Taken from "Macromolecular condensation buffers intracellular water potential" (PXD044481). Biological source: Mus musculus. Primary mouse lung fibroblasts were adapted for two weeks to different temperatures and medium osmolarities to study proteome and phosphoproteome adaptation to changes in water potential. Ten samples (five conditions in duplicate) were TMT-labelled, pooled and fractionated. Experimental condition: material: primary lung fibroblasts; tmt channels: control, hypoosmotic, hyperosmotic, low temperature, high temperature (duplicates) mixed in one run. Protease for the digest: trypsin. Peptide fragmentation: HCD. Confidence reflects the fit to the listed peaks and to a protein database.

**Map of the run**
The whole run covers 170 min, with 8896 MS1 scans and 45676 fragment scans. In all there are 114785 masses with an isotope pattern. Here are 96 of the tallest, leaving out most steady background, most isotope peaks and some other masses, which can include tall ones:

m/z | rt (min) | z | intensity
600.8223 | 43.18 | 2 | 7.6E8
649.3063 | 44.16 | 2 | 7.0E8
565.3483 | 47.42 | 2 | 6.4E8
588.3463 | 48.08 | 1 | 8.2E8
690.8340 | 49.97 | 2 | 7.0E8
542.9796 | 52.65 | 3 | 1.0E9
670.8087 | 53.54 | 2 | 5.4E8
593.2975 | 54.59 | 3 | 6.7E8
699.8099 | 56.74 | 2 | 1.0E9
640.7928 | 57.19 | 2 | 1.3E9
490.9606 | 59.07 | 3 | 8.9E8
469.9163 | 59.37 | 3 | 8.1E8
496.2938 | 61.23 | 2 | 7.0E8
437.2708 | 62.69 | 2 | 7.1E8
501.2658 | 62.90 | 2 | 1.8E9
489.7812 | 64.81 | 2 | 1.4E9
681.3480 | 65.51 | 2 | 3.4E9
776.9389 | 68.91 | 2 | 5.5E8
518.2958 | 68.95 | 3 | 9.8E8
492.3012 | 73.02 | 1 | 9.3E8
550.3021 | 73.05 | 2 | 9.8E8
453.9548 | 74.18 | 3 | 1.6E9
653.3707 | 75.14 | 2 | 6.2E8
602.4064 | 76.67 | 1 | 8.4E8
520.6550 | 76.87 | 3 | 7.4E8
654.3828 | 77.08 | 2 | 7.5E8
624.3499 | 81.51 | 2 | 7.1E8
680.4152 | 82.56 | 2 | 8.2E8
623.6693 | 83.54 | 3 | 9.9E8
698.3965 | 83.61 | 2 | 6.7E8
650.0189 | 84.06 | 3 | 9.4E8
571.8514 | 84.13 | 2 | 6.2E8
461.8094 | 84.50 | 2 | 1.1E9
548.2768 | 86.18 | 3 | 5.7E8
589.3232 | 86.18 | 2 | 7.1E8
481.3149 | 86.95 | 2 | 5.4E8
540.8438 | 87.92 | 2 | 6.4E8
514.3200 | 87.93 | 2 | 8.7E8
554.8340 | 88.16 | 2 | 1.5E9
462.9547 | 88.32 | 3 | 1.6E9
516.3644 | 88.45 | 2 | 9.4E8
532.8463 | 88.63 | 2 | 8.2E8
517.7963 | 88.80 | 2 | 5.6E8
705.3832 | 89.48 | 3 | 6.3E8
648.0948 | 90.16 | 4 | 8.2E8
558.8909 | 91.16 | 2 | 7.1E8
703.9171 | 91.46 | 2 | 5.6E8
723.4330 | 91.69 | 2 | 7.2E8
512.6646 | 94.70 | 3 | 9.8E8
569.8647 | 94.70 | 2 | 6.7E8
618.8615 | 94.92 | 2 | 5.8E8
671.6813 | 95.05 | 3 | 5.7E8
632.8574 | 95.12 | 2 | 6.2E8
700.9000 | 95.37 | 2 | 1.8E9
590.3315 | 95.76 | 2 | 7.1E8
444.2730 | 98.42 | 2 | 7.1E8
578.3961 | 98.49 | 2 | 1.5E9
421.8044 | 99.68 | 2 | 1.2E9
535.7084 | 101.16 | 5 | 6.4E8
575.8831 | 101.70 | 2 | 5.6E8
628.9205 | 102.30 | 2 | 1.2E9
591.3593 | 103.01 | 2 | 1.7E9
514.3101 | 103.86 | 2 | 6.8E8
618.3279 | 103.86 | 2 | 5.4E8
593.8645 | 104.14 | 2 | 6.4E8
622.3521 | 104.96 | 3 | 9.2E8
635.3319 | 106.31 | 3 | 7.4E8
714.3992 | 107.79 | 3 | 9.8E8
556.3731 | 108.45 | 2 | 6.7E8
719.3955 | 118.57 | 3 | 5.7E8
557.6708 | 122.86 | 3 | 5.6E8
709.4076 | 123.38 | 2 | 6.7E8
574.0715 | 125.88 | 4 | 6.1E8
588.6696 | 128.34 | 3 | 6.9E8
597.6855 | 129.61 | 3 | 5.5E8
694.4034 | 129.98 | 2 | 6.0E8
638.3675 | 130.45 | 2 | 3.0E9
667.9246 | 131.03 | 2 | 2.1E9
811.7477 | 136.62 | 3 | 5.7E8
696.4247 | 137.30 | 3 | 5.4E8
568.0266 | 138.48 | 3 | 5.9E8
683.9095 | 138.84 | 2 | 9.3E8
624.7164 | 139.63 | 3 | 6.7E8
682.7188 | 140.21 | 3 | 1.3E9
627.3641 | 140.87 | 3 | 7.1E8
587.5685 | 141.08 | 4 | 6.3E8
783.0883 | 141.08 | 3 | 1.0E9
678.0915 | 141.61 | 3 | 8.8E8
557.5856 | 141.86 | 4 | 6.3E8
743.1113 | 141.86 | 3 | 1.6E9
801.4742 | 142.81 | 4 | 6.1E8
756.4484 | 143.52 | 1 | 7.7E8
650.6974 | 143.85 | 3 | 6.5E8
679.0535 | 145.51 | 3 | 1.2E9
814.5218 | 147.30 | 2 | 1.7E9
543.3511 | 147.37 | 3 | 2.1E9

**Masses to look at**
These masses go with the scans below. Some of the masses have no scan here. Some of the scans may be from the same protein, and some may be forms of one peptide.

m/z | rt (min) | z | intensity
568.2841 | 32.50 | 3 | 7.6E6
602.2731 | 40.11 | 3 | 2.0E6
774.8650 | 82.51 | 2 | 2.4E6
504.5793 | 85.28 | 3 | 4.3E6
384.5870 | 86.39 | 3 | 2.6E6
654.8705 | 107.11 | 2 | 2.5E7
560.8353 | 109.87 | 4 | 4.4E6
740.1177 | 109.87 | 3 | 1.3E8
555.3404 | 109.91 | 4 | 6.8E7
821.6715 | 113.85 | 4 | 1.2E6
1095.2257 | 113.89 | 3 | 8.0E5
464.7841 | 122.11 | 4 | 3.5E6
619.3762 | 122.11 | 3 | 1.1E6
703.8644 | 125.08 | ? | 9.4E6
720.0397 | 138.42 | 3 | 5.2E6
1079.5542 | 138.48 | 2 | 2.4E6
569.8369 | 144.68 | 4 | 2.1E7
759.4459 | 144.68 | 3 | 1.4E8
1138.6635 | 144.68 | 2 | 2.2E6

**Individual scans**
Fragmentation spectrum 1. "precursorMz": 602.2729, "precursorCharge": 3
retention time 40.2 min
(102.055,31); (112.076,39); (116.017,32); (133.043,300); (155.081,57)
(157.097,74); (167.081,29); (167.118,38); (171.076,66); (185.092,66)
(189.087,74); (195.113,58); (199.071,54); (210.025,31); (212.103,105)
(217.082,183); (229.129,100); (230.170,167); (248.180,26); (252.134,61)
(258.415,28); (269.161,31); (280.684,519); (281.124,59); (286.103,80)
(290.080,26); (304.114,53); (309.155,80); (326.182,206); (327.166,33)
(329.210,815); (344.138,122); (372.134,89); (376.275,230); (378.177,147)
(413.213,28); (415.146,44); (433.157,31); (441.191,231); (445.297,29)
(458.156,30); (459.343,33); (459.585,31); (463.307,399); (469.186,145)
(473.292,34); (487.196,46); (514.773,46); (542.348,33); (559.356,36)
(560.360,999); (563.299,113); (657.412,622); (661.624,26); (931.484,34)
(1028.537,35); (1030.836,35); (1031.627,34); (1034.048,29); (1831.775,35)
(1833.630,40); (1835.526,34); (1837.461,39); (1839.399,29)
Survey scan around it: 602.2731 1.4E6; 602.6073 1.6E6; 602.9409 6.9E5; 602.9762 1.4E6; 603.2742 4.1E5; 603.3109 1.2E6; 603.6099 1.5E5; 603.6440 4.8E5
Fragment annotation: y1+ +K(+229.16) (376.275), y2+ +S (463.307), y3+ +P (560.360), y3++ (280.684), y4+ +P (657.412), y4++ (329.210), y7+ +GGC(+57.02) (931.484), y8+ +P (1028.537), y8++ (514.773), y9++ +P (563.299), b2+ +TD (217.082), b3+ +S (304.114), b4+ +E (433.157), y2-H2O+ (445.297), y3-H2O+ (542.348), b2-H2O+ (199.071), b3-H2O+ (286.103), b4-H2O+ (415.146), a2+ (189.087), internal PG (155.081), internal SP-CO (157.097), internal SP-H2O (167.081), internal PP-CO (167.118), internal SP (185.092), internal PP (195.113), internal PGG (212.103), internal PPG (252.134), internal EC(+57.02) (290.080), internal PPGG (309.155), internal PGGC(+57.02) (372.134), internal PPGGC(+57.02) (469.186), immonium E (102.055), immonium C(cam) (133.043), intact tag (230.170)
Suggested sequence: TDSEC(+57.02)SPPGGC(+57.02)PPSK(+229.16) - firm, 99%
Protein: Chloride channel CLIC-like protein 1 (Clcc1, Q99LI2)

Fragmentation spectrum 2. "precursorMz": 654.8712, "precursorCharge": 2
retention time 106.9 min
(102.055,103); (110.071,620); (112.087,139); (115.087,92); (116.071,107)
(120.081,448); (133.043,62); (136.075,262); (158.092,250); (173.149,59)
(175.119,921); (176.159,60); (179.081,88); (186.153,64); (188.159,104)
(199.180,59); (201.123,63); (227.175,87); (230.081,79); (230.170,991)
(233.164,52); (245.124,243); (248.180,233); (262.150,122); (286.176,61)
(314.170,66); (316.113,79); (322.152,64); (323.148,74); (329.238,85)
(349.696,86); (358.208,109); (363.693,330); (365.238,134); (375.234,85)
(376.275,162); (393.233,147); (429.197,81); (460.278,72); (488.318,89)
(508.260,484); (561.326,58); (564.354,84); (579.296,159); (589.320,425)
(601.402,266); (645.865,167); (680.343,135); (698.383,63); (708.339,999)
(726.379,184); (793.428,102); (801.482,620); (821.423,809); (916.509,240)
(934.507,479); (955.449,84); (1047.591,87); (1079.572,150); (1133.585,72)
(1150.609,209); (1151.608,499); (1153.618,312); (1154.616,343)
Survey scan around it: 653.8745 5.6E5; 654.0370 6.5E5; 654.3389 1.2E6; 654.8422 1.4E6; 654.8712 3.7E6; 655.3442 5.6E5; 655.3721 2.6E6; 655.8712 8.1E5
Fragment annotation: y1+ +R (175.119), y2+ +S (262.150), y3+ +L (375.234), y4+ +L (488.318), y5+ +I (601.402), y7+ +AE (801.482), y8+ +D (916.509), b1+ +(+229.16)-Y (393.233), b2+ +D (508.260), b3+ +A (579.296), b4+ +E (708.339), b5+ +I (821.423), b6+ +L (934.507), b7+ +L (1047.591), y1-NH3+ (158.092), y2-NH3+ (245.124), y3-NH3+ (358.208), a1+ (365.238), a4+ (680.343), a5+ (793.428), prec-H2O++ (645.865), internal IL-CO (199.180), internal LS (201.123), internal IL (227.175), internal AEI (314.170), internal DAE (316.113), internal DAEI (429.197), immonium E (102.055), immonium R-NH3 (112.087), immonium Y (136.075), intact tag (230.170)
Suggested sequence: (+229.16)-YDAEILLSR - firm, 99%
Protein: Chloride channel CLIC-like protein 1 (Clcc1, Q99LI2)

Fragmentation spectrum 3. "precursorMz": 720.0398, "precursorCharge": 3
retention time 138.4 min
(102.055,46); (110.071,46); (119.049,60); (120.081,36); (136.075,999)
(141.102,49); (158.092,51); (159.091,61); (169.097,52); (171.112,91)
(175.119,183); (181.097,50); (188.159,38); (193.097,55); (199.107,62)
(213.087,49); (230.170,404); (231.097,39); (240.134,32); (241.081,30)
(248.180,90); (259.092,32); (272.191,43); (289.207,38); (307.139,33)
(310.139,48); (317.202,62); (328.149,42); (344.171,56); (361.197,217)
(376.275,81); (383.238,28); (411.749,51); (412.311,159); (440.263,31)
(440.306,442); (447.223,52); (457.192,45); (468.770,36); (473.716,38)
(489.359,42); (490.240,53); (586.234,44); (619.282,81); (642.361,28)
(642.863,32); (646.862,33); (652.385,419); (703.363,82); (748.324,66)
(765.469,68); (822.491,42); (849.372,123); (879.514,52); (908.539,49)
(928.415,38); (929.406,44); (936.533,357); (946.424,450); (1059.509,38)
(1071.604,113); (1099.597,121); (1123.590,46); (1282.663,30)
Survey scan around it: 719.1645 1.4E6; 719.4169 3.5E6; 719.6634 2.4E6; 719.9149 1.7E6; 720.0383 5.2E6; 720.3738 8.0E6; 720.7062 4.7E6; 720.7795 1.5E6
Fragment annotation: y1+ +R (175.119), y2+ +W (361.197), y3+ +E (490.240), y4+ +E (619.282), y5+ +E (748.324), y6+ +T (849.372), y7+ +P (946.424), y7++ (473.716), y8+ +I (1059.509), b2+ +(+229.16)-PI (440.306), b4+ +PD (652.385), b5+ +I (765.469), b6+ +G (822.491), b7+ +G (879.514), b8+ +G (936.533), b9+ +Y (1099.597), y1-NH3+ (158.092), y2-NH3+ (344.171), y7-H2O+ (928.415), y7-NH3+ (929.406), a2+ (412.311), a8+ (908.539), a9+ (1071.604), internal IG (171.112), internal PT-H2O (181.097), internal PT (199.107), internal PD (213.087), internal TE (231.097), internal EE-H2O (241.081), internal EE (259.092), internal PTE-H2O (310.139), internal PTE (328.149), internal PTEE (457.192), internal PTEEE (586.234), immonium E (102.055), immonium Y (136.075), immonium W (159.091), intact tag (230.170)
Suggested sequence: (+229.16)-PIPDIGGGYIPTEEEWR - firm, 99%
Protein: OCIA domain-containing protein 1 (Ociad1, Q9CRD0)

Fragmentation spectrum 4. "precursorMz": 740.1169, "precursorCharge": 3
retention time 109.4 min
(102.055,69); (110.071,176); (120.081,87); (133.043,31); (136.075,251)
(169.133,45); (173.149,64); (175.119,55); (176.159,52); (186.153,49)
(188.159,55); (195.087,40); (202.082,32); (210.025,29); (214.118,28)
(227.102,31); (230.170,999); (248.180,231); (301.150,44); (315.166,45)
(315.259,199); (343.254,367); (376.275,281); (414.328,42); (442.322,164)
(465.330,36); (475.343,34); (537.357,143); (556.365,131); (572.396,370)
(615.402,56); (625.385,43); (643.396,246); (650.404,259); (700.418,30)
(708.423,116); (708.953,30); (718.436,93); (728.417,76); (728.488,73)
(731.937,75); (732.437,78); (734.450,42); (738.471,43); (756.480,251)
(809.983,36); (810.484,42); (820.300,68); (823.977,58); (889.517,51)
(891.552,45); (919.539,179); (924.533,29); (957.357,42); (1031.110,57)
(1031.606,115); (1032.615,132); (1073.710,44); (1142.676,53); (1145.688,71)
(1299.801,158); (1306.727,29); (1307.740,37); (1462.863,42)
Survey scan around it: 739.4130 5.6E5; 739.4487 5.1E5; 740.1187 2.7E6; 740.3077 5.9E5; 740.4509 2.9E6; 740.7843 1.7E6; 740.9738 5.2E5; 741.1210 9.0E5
Fragment annotation: y1+ +K(+229.16) (376.275), y2+ +V (475.343), y3+ +P (572.396), y4++ +K(+229.16) (465.330), y6+ +GS (1073.710), y6++ (537.357), y8+ +PE (1299.801), y8++ (650.404), y9+ +Y (1462.863), y9++ (731.937), b1+ +(+229.16)-L (343.254), b2+ +V (442.322), b3+ +N (556.365), b4+ +S (643.396), b5+ +L (756.480), b6+ +Y (919.539), b11++ (823.977), b4-H2O+ (625.385), b5-H2O+ (738.471), a1+ (315.259), a2+ (414.328), a4+ (615.402), a5+ (728.488), a6+ (891.552), internal NS (202.082), internal VN (214.118), internal PE (227.102), internal VNS (301.150), internal NSL (315.166), internal PEGSK(+229.16) (728.417), immonium E (102.055), immonium Y (136.075), intact tag (230.170), y9++ iso1 (732.437)
Suggested sequence: (+229.16)-LVNSLYPEGSK(+229.16)PVK(+229.16) - firm, 99%
Protein: Transgelin (Tagln, P37804)

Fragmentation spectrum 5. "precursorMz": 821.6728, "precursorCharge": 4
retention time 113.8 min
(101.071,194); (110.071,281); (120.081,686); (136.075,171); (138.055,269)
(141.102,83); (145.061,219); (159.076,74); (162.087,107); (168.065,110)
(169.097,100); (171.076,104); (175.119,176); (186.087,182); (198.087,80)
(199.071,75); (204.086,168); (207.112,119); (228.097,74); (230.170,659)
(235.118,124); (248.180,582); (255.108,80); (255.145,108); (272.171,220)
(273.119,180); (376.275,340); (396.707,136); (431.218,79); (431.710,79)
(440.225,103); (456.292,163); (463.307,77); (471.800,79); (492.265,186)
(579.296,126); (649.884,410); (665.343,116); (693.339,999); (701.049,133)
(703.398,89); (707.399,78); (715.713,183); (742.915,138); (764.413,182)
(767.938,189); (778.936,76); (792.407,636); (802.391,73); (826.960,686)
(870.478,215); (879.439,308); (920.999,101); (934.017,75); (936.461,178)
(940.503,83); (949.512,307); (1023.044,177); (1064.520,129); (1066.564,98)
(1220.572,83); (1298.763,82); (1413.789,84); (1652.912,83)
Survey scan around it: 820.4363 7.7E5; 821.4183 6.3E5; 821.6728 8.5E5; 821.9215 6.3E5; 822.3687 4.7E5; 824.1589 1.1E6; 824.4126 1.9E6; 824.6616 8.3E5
Fragment annotation: y1+ +R (175.119), y2+ +P (272.171), y4+ +AL (456.292), y6++ +K(+229.16)E (471.800), y9+ +NIE (1298.763), y9++ (649.884), y10+ +D (1413.789), y10++ (707.399), y11++ +A (742.915), y13+ +PA (1652.912), y13++ (826.960), y14++ +S (870.478), y15++ +T (920.999), y16++ +G (949.512), y17++ +F (1023.044), y18++ +S (1066.564), b2+ +(+229.16)-FD (492.265), b3+ +S (579.296), b4+ +N (693.339), b5+ +V (792.407), b6+ +S (879.439), b7+ +G (936.461), b8+ +Q (1064.520), y2-NH3+ (255.145), y16-H2O++ (940.503), b10-H2O+ (1220.572), a4+ (665.343), a5+ (764.413), internal PA-CO (141.102), internal SG (145.061), internal GT (159.076), internal PA (169.097), internal GQ (186.087), internal SGQ-H2O (255.108), internal SGQ (273.119), immonium Q (101.071), immonium F (120.081), intact tag (230.170)
Suggested sequence: (+229.16)-FDSNVSGQSSFGTSPAADNIEK(+229.16)EALPR as its M+1 isotope - firm, 99%
Protein: OCIA domain-containing protein 1 (Ociad1, Q9CRD0)

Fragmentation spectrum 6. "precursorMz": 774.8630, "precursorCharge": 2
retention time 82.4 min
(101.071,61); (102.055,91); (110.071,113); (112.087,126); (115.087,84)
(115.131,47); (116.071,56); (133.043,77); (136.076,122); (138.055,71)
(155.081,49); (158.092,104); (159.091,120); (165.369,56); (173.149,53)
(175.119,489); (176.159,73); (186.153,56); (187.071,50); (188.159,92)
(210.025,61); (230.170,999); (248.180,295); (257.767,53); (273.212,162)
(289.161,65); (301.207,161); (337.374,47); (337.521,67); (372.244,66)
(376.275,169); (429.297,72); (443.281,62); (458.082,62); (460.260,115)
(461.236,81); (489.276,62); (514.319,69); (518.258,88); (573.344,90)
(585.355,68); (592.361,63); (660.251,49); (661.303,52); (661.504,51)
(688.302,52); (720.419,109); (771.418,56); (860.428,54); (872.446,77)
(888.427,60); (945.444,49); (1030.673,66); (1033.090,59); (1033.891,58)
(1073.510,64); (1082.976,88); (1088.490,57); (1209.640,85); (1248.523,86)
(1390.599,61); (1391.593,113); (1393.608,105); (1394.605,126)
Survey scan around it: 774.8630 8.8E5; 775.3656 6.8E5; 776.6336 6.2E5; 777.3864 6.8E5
Fragment annotation: y1+ +R (175.119), y5+ (661.303), y9+ (1088.490), y10+ +C(+57.02) (1248.523), b1+ +(+229.16)-A (301.207), b2+ +C(+57.02) (461.236), b3+ +G (518.258), b6+ +PC(+57.02)I (888.427), b7+ +G (945.444), b8+ +Q (1073.510), y1-NH3+ (158.092), a1+ (273.212), a6+ (860.428), immonium Q (101.071), immonium R-NH3 (112.087), immonium C(cam) (133.043), immonium W (159.091), intact tag (230.170)
Suggested sequence: (+229.16)-AC(+57.02)GPC(+57.02)IGQWDR - firm, 99%
Protein: Aconitate hydratase, mitochondrial (Aco2, Q99KI0)

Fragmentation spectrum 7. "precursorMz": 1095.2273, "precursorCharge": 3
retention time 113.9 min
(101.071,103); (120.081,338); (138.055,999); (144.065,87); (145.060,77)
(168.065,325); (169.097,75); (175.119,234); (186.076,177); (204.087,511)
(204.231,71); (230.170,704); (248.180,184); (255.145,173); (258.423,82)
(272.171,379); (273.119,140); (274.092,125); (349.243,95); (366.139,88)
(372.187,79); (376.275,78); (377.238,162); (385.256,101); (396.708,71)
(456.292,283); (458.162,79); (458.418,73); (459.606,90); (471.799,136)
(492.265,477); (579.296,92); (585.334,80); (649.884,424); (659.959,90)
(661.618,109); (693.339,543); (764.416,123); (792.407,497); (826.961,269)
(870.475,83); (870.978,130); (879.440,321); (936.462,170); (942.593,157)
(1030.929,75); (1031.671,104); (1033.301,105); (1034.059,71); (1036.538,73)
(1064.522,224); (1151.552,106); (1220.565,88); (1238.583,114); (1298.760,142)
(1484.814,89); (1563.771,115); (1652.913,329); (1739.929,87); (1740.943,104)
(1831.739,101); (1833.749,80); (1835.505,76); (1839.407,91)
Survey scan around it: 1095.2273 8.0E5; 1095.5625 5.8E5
Fragment annotation: y1+ +R (175.119), y2+ +P (272.171), y3+ +L (385.256), y4+ +A (456.292), y5+ +E (585.334), y6+ +K(+229.16) (942.593), y6++ (471.799), y9+ +NIE (1298.760), y9++ (649.884), y11+ +AD (1484.814), y13+ +PA (1652.913), y13++ (826.961), y14++ +S (870.475), b1+ +(+229.16)-F (377.238), b2+ +D (492.265), b3+ +S (579.296), b4+ +N (693.339), b5+ +V (792.407), b6+ +S (879.440), b7+ +G (936.462), b8+ +Q (1064.522), b9+ +S (1151.552), b10+ +S (1238.583), y2-NH3+ (255.145), b10-H2O+ (1220.565), a1+ (349.243), a5+ (764.416), internal SG (145.060), internal PA (169.097), internal SGQ (273.119), internal VSGQ (372.187), immonium Q (101.071), immonium F (120.081), intact tag (230.170), y14++ iso1 (870.978)
Suggested sequence: (+229.16)-FDSNVSGQSSFGTSPAADNIEK(+229.16)EALPR as its M+1 isotope - firm, 99%
Protein: OCIA domain-containing protein 1 (Ociad1, Q9CRD0)

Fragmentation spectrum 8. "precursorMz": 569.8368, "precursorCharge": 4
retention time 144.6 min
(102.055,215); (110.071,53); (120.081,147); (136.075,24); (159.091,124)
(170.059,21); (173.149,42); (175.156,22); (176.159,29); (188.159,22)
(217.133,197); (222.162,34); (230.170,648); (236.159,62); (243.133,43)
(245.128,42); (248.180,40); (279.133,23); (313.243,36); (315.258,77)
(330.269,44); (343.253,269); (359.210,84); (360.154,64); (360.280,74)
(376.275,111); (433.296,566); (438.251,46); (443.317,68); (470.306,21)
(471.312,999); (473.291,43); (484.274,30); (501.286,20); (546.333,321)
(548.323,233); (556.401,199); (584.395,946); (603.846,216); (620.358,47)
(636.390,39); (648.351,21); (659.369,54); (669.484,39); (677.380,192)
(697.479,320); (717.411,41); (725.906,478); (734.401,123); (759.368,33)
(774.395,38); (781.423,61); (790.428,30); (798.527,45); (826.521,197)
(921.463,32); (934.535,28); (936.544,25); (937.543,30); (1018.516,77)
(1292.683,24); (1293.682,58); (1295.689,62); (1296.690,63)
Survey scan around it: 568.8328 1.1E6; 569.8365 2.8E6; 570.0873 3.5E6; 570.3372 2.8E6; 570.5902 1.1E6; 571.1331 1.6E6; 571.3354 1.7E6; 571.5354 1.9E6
Fragment annotation: y1+ +K(+229.16) (376.275), y2+ +G (433.296), y3+ +D (548.323), y4+ +W (734.401), y5++ +K(+229.16) (546.333), y6++ +D (603.846), y7++ +F (677.380), y8++ +P (725.906), y8+++ (484.274), y9++ +E (790.428), b1+ +(+229.16)-L (343.253), b2+ +Q (471.312), b3+ +L (584.395), b4+ +L (697.479), b5+ +E (826.521), y9-H2O++ (781.423), a1+ (315.258), a2+ (443.317), a3+ (556.401), a4+ (669.484), a5+ (798.527), internal PF-CO (217.133), internal LE (243.133), internal PF (245.128), internal PFD (360.154), internal DK(+229.16) (473.291), internal FDK(+229.16) (620.358), internal DK(+229.16)W (659.369), internal PFDK(+229.16) (717.411), internal DK(+229.16)WD (774.395), internal PFDK(+229.16)WD (1018.516), immonium E (102.055), immonium F (120.081), immonium W (159.091), intact tag (230.170)
Suggested sequence: (+229.16)-LQLLEPFDK(+229.16)WDGK(+229.16) - firm, 99%
Protein: Aconitate hydratase, mitochondrial (Aco2, Q99KI0)

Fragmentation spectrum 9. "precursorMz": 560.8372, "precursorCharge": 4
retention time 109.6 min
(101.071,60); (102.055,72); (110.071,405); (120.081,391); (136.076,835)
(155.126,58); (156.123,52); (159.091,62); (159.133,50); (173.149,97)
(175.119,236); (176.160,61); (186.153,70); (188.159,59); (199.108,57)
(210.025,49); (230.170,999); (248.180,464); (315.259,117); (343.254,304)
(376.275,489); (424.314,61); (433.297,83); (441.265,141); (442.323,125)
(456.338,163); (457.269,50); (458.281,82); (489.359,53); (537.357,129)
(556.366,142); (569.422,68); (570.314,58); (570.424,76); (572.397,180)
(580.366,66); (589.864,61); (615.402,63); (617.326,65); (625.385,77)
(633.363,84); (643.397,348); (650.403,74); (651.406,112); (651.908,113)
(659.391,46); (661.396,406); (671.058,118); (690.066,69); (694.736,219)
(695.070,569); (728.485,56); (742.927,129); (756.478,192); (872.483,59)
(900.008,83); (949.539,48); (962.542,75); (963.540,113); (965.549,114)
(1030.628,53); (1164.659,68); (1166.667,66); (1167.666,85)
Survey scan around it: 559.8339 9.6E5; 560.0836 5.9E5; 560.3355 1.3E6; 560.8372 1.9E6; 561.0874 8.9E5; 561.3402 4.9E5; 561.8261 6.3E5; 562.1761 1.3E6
Relative to scan 4, the neutral mass is about 21.99 Da heavier. Recurring here: scan 4's b1+, b2+, b3+, b4+, b5+, y1+, y3+ and y6++. Moved by the same mass, divided by the ion's charge: that scan's y8++ to 661.396, y9++ to 742.927.
Fragment annotation: y1+ +K(+229.16) (376.275), y3+ +PV (572.397), y6++ +GSK(+229.16) (537.357), y8++ +PE(+21.98) (661.396), y8+++ (441.265), y9++ +Y (742.927), y12++ +NSL (900.008), y13++ +V (949.539), y13+++ (633.363), b1+ +(+229.16)-L (343.254), b2+ +V (442.323), b3+ +N (556.366), b4+ +S (643.397), b5+ +L (756.478), b2-H2O+ (424.314), b4-H2O+ (625.385), a1+ (315.259), a4+ (615.402), a5+ (728.485), immonium Y (136.076), intact tag (230.170)
Suggested sequence: (+229.16)-LVNSLYPEGSK(+229.16)PVK(+229.16) + a sodium ion in place of a proton (+21.982 Da) (site open) - good, 90%
Protein: Transgelin (Tagln, P37804)

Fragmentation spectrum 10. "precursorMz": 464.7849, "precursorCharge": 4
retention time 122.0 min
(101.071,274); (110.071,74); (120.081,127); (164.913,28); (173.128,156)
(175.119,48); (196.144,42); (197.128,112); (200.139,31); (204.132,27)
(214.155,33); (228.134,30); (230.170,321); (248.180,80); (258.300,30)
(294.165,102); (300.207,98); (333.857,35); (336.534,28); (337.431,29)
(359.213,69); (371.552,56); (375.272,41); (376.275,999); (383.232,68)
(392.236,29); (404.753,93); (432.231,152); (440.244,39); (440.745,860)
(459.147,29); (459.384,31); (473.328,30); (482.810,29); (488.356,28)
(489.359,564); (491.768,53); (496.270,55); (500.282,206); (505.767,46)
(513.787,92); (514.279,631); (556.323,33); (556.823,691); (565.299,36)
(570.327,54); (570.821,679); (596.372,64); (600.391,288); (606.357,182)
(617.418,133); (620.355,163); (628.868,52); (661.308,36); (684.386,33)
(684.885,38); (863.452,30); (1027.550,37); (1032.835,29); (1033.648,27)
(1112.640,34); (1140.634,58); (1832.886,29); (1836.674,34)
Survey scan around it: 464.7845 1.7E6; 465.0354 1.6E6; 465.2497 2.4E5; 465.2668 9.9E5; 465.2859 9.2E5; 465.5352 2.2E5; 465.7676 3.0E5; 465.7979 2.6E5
Fragment annotation: y1+ +K(+229.16) (376.275), y2+ +I (489.359), y3+ +Q (617.418), b1+ +(+229.16)-E (359.213), b2+ +H (496.270), b4++ +LR (383.232), b5++ +D (440.745), b5+++ (294.165), b6+ +F (1027.550), b6++ (514.279), b7+ +L (1140.634), b7++ (570.821), b8++ +V (620.355), b9++ +Q (684.386), y3-NH3+ (600.391), b5-NH3+ (863.452), b5-NH3++ (432.231), b6-NH3++ (505.767), a7+ (1112.640), internal VQ-CO (200.139), internal VQ (228.134), immonium Q (101.071), immonium H (110.071), immonium F (120.081), intact tag (230.170), b9++ iso1 (684.885)
Suggested sequence: (+229.16)-EHLRDFLVQIK(+229.16) - firm, 99%
Protein: Exportin-1 (Xpo1, Q6P5F9)

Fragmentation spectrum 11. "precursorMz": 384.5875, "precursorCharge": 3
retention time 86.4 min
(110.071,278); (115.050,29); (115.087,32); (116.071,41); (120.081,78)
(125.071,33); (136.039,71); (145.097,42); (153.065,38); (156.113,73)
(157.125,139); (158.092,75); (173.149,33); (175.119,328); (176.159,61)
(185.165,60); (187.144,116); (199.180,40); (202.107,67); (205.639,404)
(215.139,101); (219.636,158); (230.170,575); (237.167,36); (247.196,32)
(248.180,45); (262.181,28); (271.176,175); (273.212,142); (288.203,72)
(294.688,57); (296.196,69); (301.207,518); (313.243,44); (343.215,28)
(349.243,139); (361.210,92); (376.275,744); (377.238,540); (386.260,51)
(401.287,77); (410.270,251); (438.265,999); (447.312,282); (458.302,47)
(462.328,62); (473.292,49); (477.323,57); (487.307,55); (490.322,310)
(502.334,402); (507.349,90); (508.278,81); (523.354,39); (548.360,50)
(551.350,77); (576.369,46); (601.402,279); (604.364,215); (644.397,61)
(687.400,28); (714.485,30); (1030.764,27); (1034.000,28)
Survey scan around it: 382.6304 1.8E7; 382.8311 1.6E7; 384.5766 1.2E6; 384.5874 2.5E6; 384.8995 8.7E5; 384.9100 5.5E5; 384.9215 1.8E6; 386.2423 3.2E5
Fragment annotation: y1+ +R (175.119), y2+ +L (288.203), y3+ +L (401.287), y4+ +T (502.334), y5+ +V (601.402), y6+ +I (714.485), b1+ +(+229.16)-A (301.207), b2+ +H (438.265), b2++ (219.636), b3+ +I (551.350), y1-NH3+ (158.092), y2-NH3+ (271.176), a1+ (273.212), a2+ (410.270), a3+ (523.354), internal TL-CO (187.144), internal TL (215.139), immonium H (110.071), intact tag (230.170)
Suggested sequence: (+229.16)-AHIVTLLR - firm, 99%
Protein: Probable phospholipid-transporting ATPase IIB (Atp9b, P98195)

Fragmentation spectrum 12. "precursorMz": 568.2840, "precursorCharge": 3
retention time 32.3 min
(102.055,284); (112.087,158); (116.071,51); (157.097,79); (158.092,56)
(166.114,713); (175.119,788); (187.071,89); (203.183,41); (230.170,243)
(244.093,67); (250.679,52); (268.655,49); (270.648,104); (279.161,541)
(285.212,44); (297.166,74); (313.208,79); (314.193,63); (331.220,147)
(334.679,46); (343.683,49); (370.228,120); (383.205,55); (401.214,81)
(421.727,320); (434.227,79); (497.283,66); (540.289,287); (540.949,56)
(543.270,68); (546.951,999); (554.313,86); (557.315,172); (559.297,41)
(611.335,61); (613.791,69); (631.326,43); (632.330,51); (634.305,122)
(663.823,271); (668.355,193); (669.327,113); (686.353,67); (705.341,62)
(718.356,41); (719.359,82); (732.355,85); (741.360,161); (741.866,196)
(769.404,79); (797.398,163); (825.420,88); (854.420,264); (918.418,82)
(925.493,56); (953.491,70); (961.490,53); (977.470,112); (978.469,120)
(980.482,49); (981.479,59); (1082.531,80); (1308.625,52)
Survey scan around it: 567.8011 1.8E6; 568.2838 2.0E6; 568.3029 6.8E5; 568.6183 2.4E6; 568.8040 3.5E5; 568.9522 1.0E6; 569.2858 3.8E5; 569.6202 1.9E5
Fragment annotation: y1+ +R (175.119), y2+ +R (331.220), y2++ (166.114), y4+ +PE (557.315), y4++ (279.161), y5+ +E (686.353), y5++ (343.683), y7++ +GV (421.727), y10++ +GGE (543.270), y13++ +GPS (663.823), b2+ +(+229.16)-M(+15.99)G (434.227), b6+ (732.355), b8+ +EG (918.418), y1-NH3+ (158.092), y2-H2O+ (313.208), y2-NH3+ (314.193), y4-NH3+ (540.289), y4-NH3++ (270.648), y5-NH3+ (669.327), y5-H2O++ (334.679), y7-NH3+ (825.420), y13-H2O+ (1308.625), b2-CH4SO+ (370.228), b4-CH4SO+ (554.313), b5-CH4SO+ (611.335), b6-CH4SO+ (668.355), b7-CH4SO+ (797.398), b8-CH4SO+ (854.420), b9-CH4SO+ (953.491), b10-CH4SO+ (1082.531), prec-CH4SO+++ (546.951), internal GV (157.097), internal GE (187.071), internal GGE (244.093), internal PER (383.205), immonium E (102.055), immonium R-NH3 (112.087), intact tag (230.170)
Suggested sequence: (+229.16)-M(+15.99)GPSGGEGVEPERR - firm, 99%
Protein: LIM and SH3 domain protein 1 (Lasp1, Q61792)

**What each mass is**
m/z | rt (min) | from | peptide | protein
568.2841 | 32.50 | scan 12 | (+229.16)-M(+15.99)GPSGGEGVEPERR | Lasp1
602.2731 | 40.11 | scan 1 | TDSEC(+57.02)SPPGGC(+57.02)PPSK(+229.16) | Clcc1
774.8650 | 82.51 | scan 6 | (+229.16)-AC(+57.02)GPC(+57.02)IGQWDR | Aco2
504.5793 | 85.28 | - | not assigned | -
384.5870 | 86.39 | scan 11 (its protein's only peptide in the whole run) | (+229.16)-AHIVTLLR | Atp9b (rests on one peptide)
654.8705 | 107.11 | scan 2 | (+229.16)-YDAEILLSR | Clcc1
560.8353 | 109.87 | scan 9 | (+229.16)-LVNSLYPEGSK(+229.16)PVK(+229.16) and a sodium ion in place of a proton (+21.982 Da), position not fixed by the fragments | Tagln
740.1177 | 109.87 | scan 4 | (+229.16)-LVNSLYPEGSK(+229.16)PVK(+229.16) | Tagln
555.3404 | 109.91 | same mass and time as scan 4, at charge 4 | (+229.16)-LVNSLYPEGSK(+229.16)PVK(+229.16) | Tagln
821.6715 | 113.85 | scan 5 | (+229.16)-FDSNVSGQSSFGTSPAADNIEK(+229.16)EALPR as its M+1 isotope | Ociad1
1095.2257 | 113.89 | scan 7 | (+229.16)-FDSNVSGQSSFGTSPAADNIEK(+229.16)EALPR as its M+1 isotope | Ociad1
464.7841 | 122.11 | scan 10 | (+229.16)-EHLRDFLVQIK(+229.16) | Xpo1
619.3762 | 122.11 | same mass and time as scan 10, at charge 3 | (+229.16)-EHLRDFLVQIK(+229.16) | Xpo1
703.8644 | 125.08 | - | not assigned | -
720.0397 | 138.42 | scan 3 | (+229.16)-PIPDIGGGYIPTEEEWR | Ociad1
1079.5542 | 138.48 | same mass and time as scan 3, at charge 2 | (+229.16)-PIPDIGGGYIPTEEEWR | Ociad1
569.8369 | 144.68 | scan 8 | (+229.16)-LQLLEPFDK(+229.16)WDGK(+229.16) | Aco2
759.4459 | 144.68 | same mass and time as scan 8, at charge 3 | (+229.16)-LQLLEPFDK(+229.16)WDGK(+229.16) | Aco2
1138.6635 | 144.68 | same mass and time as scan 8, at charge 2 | (+229.16)-LQLLEPFDK(+229.16)WDGK(+229.16) | Aco2

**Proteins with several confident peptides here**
- Scans 1 and 2: 2 peptides of Chloride channel CLIC-like protein 1 (Clcc1, Q99LI2). These scans cover residues 123-131 and 508-522 of its 539 residues.
- Scans 3, 5 and 7: 2 peptides of OCIA domain-containing protein 1 (Ociad1, Q9CRD0). These scans cover residues 17-33 and 134-160 of its 247 residues.
- Scans 6 and 8: 2 peptides of Aconitate hydratase, mitochondrial (Aco2, Q99KI0). These scans cover residues 447-457 and 565-577 of its 780 residues.